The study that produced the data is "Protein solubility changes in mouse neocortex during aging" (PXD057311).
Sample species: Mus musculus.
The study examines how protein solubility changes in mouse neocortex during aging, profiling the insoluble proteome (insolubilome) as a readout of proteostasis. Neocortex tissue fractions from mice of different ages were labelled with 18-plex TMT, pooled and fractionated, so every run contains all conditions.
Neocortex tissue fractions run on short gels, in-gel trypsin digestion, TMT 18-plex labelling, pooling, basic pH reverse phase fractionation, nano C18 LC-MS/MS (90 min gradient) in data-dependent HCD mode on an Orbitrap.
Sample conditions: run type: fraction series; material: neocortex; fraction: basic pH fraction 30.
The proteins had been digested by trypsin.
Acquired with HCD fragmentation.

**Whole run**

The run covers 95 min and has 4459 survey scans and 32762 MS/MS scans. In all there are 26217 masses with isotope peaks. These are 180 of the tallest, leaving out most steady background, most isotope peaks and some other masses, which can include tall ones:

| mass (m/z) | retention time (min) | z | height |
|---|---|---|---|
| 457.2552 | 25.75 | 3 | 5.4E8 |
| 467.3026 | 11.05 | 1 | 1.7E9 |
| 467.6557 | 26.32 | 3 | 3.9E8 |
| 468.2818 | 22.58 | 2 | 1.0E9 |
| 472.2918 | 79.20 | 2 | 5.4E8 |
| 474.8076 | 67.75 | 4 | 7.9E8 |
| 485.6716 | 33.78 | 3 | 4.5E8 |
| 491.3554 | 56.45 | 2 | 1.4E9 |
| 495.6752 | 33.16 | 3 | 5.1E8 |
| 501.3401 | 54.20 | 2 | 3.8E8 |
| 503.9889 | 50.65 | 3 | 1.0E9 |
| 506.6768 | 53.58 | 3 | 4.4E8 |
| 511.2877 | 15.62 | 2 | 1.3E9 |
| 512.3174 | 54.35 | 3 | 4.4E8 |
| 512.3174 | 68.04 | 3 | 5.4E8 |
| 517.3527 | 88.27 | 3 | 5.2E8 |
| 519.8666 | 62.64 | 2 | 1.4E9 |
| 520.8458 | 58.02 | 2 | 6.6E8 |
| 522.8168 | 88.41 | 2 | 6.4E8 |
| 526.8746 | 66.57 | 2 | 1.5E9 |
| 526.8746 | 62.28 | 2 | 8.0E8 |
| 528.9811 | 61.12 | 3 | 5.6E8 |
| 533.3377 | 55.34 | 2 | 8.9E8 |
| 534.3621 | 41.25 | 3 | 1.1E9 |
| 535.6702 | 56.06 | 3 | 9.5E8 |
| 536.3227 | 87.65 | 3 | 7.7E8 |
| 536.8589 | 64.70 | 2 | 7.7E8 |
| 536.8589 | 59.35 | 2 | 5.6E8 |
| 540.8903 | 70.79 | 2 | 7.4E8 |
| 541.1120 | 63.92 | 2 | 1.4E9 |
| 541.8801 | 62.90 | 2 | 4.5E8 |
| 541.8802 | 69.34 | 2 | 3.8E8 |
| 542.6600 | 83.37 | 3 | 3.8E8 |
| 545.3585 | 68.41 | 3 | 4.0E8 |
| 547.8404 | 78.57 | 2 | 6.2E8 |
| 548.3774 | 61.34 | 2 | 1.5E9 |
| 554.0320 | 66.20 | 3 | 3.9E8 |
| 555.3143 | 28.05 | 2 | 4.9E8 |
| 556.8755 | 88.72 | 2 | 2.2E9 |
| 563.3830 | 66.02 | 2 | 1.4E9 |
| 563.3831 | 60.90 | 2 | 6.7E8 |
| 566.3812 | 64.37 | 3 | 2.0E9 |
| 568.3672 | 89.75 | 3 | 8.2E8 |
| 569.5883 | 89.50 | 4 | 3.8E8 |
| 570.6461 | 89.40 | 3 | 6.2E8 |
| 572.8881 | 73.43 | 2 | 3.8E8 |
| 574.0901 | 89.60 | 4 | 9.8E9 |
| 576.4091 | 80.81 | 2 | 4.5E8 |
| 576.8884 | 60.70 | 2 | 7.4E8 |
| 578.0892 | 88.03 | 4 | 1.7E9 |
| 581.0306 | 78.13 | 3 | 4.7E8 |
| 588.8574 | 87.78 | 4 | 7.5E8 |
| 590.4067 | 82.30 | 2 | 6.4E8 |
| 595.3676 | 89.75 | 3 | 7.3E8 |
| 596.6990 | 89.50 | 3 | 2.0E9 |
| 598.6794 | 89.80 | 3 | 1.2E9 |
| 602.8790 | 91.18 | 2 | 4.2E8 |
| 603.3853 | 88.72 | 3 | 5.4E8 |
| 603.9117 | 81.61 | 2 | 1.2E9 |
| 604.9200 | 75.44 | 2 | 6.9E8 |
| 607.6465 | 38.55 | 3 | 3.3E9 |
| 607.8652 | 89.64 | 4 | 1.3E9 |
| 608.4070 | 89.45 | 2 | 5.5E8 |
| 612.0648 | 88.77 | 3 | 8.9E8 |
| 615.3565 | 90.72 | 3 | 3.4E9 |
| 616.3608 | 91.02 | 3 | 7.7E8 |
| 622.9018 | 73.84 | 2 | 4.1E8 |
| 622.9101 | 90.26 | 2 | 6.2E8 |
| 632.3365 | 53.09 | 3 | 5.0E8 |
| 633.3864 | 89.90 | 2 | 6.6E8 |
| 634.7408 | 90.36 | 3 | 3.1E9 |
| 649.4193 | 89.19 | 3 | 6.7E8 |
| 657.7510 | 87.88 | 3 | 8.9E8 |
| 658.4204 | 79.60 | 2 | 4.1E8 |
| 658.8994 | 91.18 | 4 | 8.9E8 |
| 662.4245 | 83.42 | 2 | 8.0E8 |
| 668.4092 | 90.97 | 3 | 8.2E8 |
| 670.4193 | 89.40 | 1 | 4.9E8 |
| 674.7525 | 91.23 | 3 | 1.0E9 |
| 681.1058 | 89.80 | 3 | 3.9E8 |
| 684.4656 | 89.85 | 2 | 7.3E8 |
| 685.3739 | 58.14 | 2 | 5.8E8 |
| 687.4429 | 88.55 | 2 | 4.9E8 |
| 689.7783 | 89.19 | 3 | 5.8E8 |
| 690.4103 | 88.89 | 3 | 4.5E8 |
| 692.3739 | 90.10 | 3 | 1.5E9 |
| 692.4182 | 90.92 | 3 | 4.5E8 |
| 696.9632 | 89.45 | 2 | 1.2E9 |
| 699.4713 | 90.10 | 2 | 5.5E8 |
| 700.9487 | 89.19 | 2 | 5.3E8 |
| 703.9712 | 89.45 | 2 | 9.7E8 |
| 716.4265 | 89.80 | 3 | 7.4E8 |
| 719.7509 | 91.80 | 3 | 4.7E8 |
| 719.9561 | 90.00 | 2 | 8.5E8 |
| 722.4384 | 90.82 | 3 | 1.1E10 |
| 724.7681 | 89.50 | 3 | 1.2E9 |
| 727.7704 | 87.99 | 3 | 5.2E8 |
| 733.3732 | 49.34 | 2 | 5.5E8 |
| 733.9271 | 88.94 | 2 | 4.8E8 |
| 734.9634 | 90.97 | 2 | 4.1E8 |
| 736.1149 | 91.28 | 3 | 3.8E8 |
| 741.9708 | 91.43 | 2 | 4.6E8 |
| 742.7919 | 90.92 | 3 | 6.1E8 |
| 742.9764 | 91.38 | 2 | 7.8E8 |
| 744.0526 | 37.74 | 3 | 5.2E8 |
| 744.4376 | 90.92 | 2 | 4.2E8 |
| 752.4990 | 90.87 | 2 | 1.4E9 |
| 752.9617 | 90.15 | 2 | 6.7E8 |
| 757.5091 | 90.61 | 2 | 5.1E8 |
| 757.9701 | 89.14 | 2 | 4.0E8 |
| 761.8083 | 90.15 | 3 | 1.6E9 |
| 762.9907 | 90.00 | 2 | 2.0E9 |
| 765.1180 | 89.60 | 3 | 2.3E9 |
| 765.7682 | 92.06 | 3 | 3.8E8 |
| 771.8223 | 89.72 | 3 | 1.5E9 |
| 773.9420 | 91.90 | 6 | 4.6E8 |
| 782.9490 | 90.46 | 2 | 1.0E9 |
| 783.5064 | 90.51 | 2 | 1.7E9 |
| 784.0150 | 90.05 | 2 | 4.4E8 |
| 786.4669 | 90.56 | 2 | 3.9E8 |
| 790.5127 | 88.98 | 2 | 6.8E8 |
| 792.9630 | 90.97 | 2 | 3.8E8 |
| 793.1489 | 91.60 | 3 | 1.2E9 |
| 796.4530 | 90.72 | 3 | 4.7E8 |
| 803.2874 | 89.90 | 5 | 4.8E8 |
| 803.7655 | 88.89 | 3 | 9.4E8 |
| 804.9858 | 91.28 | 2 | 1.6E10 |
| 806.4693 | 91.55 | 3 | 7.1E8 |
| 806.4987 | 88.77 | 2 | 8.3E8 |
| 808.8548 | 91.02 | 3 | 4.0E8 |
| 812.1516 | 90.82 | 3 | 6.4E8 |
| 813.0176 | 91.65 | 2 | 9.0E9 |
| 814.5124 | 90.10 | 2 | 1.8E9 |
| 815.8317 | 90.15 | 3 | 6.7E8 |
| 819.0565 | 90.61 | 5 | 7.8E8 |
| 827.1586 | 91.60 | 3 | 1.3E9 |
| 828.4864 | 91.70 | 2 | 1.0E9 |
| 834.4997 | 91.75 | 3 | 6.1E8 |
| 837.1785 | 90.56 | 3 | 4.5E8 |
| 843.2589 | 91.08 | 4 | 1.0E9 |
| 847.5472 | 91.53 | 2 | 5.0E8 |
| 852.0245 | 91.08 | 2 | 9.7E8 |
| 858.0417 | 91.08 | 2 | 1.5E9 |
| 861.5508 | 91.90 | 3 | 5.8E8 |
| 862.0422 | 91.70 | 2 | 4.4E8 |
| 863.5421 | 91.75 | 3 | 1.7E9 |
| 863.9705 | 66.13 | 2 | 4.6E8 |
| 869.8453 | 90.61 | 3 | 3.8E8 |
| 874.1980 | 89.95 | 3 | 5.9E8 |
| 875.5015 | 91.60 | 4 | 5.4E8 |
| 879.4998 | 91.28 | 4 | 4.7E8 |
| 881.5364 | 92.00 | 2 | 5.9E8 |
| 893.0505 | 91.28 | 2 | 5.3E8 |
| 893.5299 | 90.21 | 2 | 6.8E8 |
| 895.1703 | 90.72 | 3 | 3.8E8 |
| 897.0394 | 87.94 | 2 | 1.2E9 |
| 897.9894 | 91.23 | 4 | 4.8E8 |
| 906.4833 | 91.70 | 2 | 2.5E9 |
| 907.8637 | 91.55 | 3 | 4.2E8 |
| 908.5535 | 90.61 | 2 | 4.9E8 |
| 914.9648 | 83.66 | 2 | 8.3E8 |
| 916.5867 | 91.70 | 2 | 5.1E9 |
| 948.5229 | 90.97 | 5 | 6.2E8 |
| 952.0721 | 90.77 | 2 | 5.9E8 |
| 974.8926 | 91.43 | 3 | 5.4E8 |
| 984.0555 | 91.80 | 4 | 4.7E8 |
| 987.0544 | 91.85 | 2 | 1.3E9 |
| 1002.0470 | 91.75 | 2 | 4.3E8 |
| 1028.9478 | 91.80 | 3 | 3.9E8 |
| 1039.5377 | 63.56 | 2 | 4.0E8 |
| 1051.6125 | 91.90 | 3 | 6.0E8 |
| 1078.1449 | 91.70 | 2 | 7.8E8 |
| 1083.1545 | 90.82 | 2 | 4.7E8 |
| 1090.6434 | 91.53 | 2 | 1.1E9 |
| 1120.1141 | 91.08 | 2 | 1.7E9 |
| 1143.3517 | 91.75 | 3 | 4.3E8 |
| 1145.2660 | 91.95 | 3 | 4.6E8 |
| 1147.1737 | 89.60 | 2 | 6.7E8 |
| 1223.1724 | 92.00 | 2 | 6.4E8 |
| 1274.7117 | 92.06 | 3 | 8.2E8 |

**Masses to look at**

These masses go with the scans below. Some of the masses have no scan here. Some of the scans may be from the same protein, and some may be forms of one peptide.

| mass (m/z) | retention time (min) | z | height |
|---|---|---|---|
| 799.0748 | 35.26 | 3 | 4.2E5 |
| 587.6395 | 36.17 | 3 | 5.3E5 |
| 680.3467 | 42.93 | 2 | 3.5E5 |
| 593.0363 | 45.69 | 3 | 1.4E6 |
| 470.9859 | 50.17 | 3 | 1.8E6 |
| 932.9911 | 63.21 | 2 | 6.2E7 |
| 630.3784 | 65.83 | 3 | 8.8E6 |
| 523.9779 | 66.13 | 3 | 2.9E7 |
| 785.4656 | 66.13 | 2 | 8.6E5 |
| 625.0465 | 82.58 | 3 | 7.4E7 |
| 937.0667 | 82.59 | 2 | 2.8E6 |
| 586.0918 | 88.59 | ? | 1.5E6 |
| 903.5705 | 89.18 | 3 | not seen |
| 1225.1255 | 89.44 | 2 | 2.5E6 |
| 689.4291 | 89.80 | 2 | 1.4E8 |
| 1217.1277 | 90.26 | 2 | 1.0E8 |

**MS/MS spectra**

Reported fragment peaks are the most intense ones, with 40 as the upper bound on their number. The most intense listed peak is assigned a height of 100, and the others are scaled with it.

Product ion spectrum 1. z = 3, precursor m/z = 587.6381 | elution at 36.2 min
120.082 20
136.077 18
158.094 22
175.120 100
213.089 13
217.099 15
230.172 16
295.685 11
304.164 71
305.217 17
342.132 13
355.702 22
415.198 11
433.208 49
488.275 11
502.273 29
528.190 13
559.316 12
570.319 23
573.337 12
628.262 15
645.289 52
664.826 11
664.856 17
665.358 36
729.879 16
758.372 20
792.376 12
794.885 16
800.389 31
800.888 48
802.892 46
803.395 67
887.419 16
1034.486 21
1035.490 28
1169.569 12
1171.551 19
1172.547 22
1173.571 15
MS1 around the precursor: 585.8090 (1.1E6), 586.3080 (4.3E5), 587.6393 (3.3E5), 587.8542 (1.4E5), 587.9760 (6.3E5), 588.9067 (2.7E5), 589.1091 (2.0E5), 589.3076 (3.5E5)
Peak labels: 175.120 -> y1 | 304.164 -> y2 | 433.208 -> y3 | 645.289 -> y5 | 758.372 -> y6 | 887.419 -> y7 | 1034.486 -> y8 | 1171.551 -> y9 | 295.685 -> b2^2 | 502.273 -> b5^2 | 664.856 -> b8^2 | 158.094 -> y1-NH3 | 415.198 -> y3-H2O | 628.262 -> y5-NH3 | 573.337 -> b2-NH3 | 355.702 -> b3-NH3^2 | 213.089 -> internal-PD | 342.132 -> internal-PDE | 120.082 -> imm. F | 305.217 -> tag ion | 1172.547 -> y9 13C
Candidates, best first:
* (+304.21)-ERHFEIPDEER (almost certain)

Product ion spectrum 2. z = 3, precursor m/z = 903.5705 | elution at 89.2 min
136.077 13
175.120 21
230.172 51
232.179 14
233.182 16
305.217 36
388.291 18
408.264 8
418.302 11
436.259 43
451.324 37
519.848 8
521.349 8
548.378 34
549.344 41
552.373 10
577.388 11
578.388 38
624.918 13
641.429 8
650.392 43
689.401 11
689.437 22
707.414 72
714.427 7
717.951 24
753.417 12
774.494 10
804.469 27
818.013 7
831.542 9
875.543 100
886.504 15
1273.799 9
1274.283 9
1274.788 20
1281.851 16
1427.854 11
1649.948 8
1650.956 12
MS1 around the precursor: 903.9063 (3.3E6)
Peak labels: 451.324 -> y1 | 552.373 -> y2 | 1281.851 -> y6 | 641.429 -> y6^2 | 753.417 -> b4 | 1427.854 -> b7 | 714.427 -> b7^2 | 136.077 -> imm. Y | 305.217 -> tag ion
Candidates, best first:
* (+304.21)-GYLDK(+304.21)LEPSK(+304.21)ITK(+304.21) (highly likely)

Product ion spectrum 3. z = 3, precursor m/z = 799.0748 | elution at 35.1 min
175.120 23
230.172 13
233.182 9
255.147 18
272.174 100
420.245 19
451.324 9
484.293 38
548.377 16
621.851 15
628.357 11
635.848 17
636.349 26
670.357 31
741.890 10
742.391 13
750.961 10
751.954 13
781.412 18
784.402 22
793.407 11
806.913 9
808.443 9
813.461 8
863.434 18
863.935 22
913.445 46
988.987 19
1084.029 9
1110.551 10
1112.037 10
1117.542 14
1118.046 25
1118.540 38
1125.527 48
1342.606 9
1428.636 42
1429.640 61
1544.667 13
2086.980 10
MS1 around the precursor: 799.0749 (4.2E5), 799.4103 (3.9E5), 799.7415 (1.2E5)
Peak labels: 175.120 -> y1 | 272.174 -> y2 | 670.357 -> y6 | 784.402 -> y7 | 913.445 -> y8 | 1125.527 -> y10 | 1428.636 -> y13 | 420.245 -> b1 | 484.293 -> b3^2 | 635.848 -> b6^2 | 741.890 -> b8^2 | 863.434 -> b10^2 | 255.147 -> y2-NH3 | 636.349 -> b6^2 13C | 742.391 -> b8^2 13C | 863.935 -> b10^2 13C | 1429.640 -> y13 13C
Candidates, best first:
* (+304.21)-DK(+304.21)DSSEPDENPATEPR (almost certain)

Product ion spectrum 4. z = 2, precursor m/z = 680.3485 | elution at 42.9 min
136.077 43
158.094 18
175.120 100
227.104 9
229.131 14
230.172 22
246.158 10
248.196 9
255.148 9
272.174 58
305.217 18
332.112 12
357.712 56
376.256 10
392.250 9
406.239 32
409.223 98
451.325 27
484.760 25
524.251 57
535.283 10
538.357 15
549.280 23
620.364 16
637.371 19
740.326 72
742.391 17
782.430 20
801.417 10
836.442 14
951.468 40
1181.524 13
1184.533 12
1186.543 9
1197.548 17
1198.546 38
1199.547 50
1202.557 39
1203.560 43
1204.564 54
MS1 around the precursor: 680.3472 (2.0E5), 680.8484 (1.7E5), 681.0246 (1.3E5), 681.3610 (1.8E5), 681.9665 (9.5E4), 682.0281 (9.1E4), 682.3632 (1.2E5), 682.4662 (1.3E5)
Peak labels: 175.120 -> y1 | 246.158 -> y2 | 409.223 -> y3 | 524.251 -> y4 | 740.326 -> y6 | 392.250 -> b1 | 620.364 -> b3 | 836.442 -> b5 | 951.468 -> b6 | 158.094 -> y1-NH3 | 229.131 -> y2-NH3 | 332.112 -> internal-DTD | 136.077 -> imm. Y | 305.217 -> tag ion
Candidates, best first:
* (+304.21)-SIDTDDYAR (almost certain)

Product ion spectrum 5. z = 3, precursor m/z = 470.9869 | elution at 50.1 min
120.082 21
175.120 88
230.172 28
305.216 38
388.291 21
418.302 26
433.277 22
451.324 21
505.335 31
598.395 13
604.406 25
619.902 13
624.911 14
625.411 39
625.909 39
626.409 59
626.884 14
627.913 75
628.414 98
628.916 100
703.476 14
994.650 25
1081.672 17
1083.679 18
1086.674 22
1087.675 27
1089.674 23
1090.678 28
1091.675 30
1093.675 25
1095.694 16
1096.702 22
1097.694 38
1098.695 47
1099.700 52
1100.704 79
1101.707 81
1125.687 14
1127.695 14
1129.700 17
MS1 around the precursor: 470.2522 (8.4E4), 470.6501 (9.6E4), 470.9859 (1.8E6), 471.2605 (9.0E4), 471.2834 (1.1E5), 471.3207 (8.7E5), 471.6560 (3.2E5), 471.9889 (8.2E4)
Peak labels: 175.120 -> y1 | 418.302 -> b1 | 505.335 -> b2 | 604.406 -> b3 | 703.476 -> b4 | 305.216 -> tag ion
Candidates, best first:
* (+304.21)-ISVVTK(+304.21)R (highly likely)

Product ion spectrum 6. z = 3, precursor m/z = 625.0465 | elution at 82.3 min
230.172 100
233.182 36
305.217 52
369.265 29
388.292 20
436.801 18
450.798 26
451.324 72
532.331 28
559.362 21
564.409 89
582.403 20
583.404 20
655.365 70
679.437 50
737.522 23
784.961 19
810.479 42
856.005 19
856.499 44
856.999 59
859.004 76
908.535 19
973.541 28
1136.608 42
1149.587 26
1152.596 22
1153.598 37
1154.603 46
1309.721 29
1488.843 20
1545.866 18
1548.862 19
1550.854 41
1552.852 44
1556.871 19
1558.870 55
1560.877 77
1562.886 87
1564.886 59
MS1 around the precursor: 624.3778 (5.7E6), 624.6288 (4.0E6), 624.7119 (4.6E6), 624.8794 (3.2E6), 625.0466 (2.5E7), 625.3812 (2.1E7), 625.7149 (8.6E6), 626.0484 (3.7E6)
Peak labels: 451.324 -> y1 | 564.409 -> y2 | 679.437 -> y3 | 810.479 -> y4 | 973.541 -> y5 | 1136.608 -> y6 | 737.522 -> b1 | 369.265 -> b1^2 | 450.798 -> b2^2 | 532.331 -> b3^2 | 1309.721 -> b5 | 655.365 -> b5^2 | 305.217 -> tag ion
Candidates, best first:
* (+304.21)-K(+304.21)YYMDLK(+304.21) (almost certain)

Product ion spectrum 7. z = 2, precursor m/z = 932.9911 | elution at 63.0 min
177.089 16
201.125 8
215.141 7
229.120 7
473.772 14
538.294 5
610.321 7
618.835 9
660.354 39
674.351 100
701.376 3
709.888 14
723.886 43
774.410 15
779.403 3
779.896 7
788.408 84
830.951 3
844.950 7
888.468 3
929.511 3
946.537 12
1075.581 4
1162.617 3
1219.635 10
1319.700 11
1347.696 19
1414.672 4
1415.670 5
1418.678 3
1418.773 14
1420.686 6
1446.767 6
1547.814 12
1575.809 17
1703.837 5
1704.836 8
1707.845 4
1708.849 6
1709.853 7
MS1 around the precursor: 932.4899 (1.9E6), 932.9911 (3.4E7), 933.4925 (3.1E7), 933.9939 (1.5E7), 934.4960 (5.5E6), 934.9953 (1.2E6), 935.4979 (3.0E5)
Peak labels: 177.089 -> y2 | 946.537 -> b5 | 1075.581 -> b6 | 1162.617 -> b7 | 1219.635 -> b8 | 610.321 -> b8^2 | 1347.696 -> b9 | 674.351 -> b9^2 | 1446.767 -> b10 | 723.886 -> b10^2 | 1575.809 -> b11 | 788.408 -> b11^2 | 844.950 -> b12^2 | 888.468 -> b13^2 | 929.511 -> b5-NH3 | 779.403 -> b11-H2O^2 | 779.896 -> b11-NH3^2 | 1319.700 -> a9 | 1418.773 -> a10 | 1547.814 -> a11 | 201.125 -> internal-IS | 229.120 -> internal-VE
Candidates, best first:
* (+304.21)-IREQDESGQVEISA (almost certain)

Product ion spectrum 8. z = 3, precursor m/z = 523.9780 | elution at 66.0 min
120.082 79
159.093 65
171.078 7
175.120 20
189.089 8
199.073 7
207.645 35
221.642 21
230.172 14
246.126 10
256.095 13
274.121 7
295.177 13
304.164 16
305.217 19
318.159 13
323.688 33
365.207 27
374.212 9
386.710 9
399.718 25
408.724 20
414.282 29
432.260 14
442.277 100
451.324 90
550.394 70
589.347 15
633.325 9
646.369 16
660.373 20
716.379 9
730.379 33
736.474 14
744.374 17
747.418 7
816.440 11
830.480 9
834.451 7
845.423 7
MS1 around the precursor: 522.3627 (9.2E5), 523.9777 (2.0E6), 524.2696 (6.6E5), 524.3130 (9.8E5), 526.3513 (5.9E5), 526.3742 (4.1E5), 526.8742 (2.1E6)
Peak labels: 451.324 -> y1 | 550.394 -> y2 | 736.474 -> y3 | 442.277 -> b1 | 221.642 -> b1^2 | 589.347 -> b2 | 295.177 -> b2^2 | 646.369 -> b3 | 323.688 -> b3^2 | 747.418 -> b4 | 374.212 -> b4^2 | 834.451 -> b5 | 365.207 -> b4-H2O^2 | 816.440 -> b5-H2O | 408.724 -> b5-H2O^2 | 414.282 -> a1 | 171.078 -> internal-TS-H2O | 189.089 -> internal-TS | 246.126 -> internal-SW-CO | 274.121 -> internal-SW | 120.082 -> imm. F | 159.093 -> imm. W | 305.217 -> tag ion
Candidates, best first:
* (+304.21)-HFGTSWVK(+304.21) (almost certain)

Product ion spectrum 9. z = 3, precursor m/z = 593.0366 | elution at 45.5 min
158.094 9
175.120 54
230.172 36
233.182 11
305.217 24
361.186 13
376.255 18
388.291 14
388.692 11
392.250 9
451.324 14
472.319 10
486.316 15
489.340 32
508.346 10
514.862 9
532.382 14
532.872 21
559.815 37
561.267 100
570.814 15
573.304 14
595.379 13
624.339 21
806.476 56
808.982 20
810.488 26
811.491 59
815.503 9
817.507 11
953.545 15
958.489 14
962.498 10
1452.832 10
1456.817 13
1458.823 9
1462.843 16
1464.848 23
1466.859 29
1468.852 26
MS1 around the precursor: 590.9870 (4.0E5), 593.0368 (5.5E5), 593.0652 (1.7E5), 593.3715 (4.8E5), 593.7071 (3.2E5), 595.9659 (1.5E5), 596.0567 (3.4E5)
Peak labels: 451.324 -> y1 | 508.346 -> y2 | 595.379 -> y3 | 806.476 -> y5 | 953.545 -> y6 | 392.250 -> b1 | 486.316 -> b3^2 | 305.217 -> tag ion
Candidates, best first:
* (+304.21)-SK(+304.21)FPNSGK(+304.21) (almost certain)

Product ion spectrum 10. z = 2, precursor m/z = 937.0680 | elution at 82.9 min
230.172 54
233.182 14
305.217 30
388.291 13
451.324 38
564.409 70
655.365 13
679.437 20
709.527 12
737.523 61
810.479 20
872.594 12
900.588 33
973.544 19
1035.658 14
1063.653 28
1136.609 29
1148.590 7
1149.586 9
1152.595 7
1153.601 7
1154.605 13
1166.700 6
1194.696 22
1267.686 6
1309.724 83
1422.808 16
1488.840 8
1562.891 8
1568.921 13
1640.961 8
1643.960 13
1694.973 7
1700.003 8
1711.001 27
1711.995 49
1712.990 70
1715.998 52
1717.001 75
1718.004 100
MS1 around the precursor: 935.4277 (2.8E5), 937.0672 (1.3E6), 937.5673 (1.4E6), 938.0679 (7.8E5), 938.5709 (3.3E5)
Same neutral mass as scan 6, at another charge. Recurring here: that scan's b5, b5^2, y1, y2, y3, y4, y5 and y6.
Peak labels: 451.324 -> y1 | 564.409 -> y2 | 679.437 -> y3 | 810.479 -> y4 | 973.544 -> y5 | 1136.609 -> y6 | 737.523 -> b1 | 900.588 -> b2 | 1063.653 -> b3 | 1194.696 -> b4 | 1309.724 -> b5 | 655.365 -> b5^2 | 1422.808 -> b6 | 709.527 -> a1 | 872.594 -> a2 | 1035.658 -> a3 | 1166.700 -> a4 | 305.217 -> tag ion
Candidates, best first:
* (+304.21)-K(+304.21)YYMDLK(+304.21) (almost certain)

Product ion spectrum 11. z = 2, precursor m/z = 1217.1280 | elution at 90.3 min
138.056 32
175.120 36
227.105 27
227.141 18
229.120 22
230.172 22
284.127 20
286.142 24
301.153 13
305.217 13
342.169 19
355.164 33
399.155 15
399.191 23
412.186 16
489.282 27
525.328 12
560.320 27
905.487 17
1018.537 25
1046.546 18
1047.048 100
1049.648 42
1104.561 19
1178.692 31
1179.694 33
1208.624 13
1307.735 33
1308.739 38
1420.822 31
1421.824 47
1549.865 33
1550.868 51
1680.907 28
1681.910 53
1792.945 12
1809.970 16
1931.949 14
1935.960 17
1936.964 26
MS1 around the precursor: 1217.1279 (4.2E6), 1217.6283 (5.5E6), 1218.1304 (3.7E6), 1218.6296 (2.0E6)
Peak labels: 175.120 -> y1 | 489.282 -> y5 | 560.320 -> y6 | 1049.648 -> y8 | 1178.692 -> y9 | 1307.735 -> y10 | 1420.822 -> y11 | 1549.865 -> y12 | 1680.907 -> y13 | 1046.546 -> y17^2 | 227.141 -> b2 | 342.169 -> b3 | 399.191 -> b4 | 1208.624 -> prec-NH3^2 | 284.127 -> internal-GPE | 286.142 -> internal-LDG | 355.164 -> internal-PEQ | 399.155 -> internal-DGPE | 412.186 -> internal-GPEQ | 305.217 -> tag ion | 1179.694 -> y9 13C | 1308.739 -> y10 13C | 1421.824 -> y11 13C | 1550.868 -> y12 13C | 1681.910 -> y13 13C
Candidates, best first:
* (+42.01)-ALDGPEQMELEEGK(+304.21)AGSGLR (almost certain)

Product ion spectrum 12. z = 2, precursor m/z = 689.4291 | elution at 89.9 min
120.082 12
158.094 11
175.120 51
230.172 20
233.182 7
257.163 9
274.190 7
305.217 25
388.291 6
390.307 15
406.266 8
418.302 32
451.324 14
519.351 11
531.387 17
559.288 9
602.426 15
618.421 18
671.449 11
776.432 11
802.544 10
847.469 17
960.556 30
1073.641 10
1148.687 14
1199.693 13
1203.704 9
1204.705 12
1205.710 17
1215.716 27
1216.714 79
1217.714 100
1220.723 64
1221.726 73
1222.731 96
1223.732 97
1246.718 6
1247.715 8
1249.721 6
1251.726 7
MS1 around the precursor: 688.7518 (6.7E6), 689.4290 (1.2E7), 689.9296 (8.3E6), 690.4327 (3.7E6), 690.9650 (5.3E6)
Peak labels: 175.120 -> y1 | 274.190 -> y2 | 776.432 -> y7 | 847.469 -> y8 | 960.556 -> y9 | 418.302 -> b1 | 531.387 -> b2 | 602.426 -> b3 | 802.544 -> b5 | 158.094 -> y1-NH3 | 257.163 -> y2-NH3 | 559.288 -> y5-NH3 | 671.449 -> b4-H2O | 390.307 -> a1 | 305.217 -> tag ion
Candidates, best first:
* (+304.21)-LLASINSTVR (almost certain)

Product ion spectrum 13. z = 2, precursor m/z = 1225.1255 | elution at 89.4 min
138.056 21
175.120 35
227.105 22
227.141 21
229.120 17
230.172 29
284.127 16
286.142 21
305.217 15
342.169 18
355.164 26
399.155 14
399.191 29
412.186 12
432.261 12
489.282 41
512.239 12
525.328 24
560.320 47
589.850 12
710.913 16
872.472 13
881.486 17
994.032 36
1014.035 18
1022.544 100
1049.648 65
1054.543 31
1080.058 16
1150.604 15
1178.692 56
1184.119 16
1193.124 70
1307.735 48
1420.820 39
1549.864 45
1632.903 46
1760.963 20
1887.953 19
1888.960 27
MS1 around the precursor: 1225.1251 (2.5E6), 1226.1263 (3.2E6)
Relative to scan 11, this peptide measures about 16.00 Da heavier. Recurring here: scan 11's y1, y5, y6, y8, y9, y10, y11 and y12. Shifted by that mass, divided by the ion's charge: that scan's y17^2 to 1054.543.
Peak labels: 175.120 -> y1 | 432.261 -> y4 | 489.282 -> y5 | 560.320 -> y6 | 1049.648 -> y8 | 1178.692 -> y9 | 1307.735 -> y10 | 1420.820 -> y11 | 710.913 -> y11^2 | 1549.864 -> y12 | 1054.543 -> y17^2 | 227.141 -> b2 | 342.169 -> b3 | 399.191 -> b4 | 1632.903 -> y13-CH4SO | 1760.963 -> y14-CH4SO | 1022.544 -> y17-CH4SO^2 | 1193.124 -> prec-CH4SO^2 | 227.105 -> internal-PE | 229.120 -> internal-LD | 284.127 -> internal-GPE | 286.142 -> internal-LDG | 355.164 -> internal-PEQ | 399.155 -> internal-DGPE | 412.186 -> internal-GPEQ | 305.217 -> tag ion
Candidates, best first:
* (+42.01)-ALDGPEQM(+15.99)ELEEGK(+304.21)AGSGLR (almost certain)

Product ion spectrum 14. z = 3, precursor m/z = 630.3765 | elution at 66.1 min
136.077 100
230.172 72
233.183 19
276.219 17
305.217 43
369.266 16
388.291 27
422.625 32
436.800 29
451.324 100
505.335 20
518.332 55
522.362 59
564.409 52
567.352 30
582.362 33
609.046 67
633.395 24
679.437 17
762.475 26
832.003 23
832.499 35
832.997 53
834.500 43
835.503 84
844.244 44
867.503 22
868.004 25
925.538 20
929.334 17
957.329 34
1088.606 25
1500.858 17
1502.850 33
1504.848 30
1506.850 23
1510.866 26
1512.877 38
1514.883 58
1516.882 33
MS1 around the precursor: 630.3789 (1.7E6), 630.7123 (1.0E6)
Compared with scan 10, this peptide measures about 15.99 Da heavier. The peaks in common include scan 10's y1, y2 and y3.
Peak labels: 451.324 -> y1 | 564.409 -> y2 | 679.437 -> y3 | 369.266 -> b1^2 | 136.077 -> imm. Y | 305.217 -> tag ion
Candidates, best first:
* (+304.21)-K(+304.21)YYM(+15.99)DLK(+304.21) (almost certain)

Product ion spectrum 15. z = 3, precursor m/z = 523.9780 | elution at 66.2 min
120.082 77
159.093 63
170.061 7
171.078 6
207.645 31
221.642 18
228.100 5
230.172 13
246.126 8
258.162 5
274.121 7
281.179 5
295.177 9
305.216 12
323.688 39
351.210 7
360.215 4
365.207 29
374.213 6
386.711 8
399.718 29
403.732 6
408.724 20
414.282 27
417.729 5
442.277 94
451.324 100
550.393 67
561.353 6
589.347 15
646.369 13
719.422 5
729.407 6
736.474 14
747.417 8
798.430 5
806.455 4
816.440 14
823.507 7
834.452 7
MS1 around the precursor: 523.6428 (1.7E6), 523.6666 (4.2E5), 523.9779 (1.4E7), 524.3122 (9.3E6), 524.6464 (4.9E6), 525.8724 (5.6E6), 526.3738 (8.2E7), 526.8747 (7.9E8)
Same precursor as scan 8 and at about the same time. The peaks in common include scan 8's b3, b3^2, b4, b4^2, b5, y1, y2 and y3.
Peak labels: 451.324 -> y1 | 550.393 -> y2 | 736.474 -> y3 | 823.507 -> y4 | 442.277 -> b1 | 221.642 -> b1^2 | 589.347 -> b2 | 295.177 -> b2^2 | 646.369 -> b3 | 323.688 -> b3^2 | 747.417 -> b4 | 374.213 -> b4^2 | 834.452 -> b5 | 417.729 -> b5^2 | 729.407 -> b4-H2O | 365.207 -> b4-H2O^2 | 816.440 -> b5-H2O | 408.724 -> b5-H2O^2 | 414.282 -> a1 | 561.353 -> a2 | 719.422 -> a4 | 806.455 -> a5 | 246.126 -> internal-SW-CO | 274.121 -> internal-SW | 120.082 -> imm. F | 159.093 -> imm. W | 305.216 -> tag ion
Candidates, best first:
* (+304.21)-HFGTSWVK(+304.21) (almost certain)

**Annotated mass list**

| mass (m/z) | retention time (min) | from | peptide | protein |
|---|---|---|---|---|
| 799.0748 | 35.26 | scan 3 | (+304.21)-DK(+304.21)DSSEPDENPATEPR | Hepacam |
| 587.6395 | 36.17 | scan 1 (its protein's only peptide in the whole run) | (+304.21)-ERHFEIPDEER | Ocrl (rests on one peptide) |
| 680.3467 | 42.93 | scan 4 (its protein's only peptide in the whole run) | (+304.21)-SIDTDDYAR | Herc2 (rests on one peptide) |
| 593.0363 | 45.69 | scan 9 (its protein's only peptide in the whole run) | (+304.21)-SK(+304.21)FPNSGK(+304.21) | Gpr34 (rests on one peptide) |
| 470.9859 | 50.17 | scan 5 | (+304.21)-ISVVTK(+304.21)R | Abr |
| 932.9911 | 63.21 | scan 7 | (+304.21)-IREQDESGQVEISA | Hepacam |
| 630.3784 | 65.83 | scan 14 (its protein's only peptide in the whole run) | (+304.21)-K(+304.21)YYM(+15.99)DLK(+304.21) | Pura (rests on one peptide) |
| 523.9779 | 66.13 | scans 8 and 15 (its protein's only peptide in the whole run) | (+304.21)-HFGTSWVK(+304.21) | Arhgap26 (rests on one peptide) |
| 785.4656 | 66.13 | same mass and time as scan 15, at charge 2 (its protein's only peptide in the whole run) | (+304.21)-HFGTSWVK(+304.21) | Arhgap26 (rests on one peptide) |
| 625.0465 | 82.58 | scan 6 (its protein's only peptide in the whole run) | (+304.21)-K(+304.21)YYMDLK(+304.21) | Pura (rests on one peptide) |
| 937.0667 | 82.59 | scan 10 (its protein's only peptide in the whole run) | (+304.21)-K(+304.21)YYMDLK(+304.21) | Pura (rests on one peptide) |
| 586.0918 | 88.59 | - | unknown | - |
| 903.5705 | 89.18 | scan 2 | (+304.21)-GYLDK(+304.21)LEPSK(+304.21)ITK(+304.21) | Atp5f1a |
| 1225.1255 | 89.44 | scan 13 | (+42.01)-ALDGPEQM(+15.99)ELEEGK(+304.21)AGSGLR | Psmc5 |
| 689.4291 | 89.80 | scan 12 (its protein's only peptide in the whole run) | (+304.21)-LLASINSTVR | Ddb1 (rests on one peptide) |
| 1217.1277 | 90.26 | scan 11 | (+42.01)-ALDGPEQMELEEGK(+304.21)AGSGLR | Psmc5 |

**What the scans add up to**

- Scans 3 and 7: 2 peptides of Hepatic and glial cell adhesion molecule (Hepacam, Q640R3). These scans cover residues 317-332 and 405-418 of its 418 residues.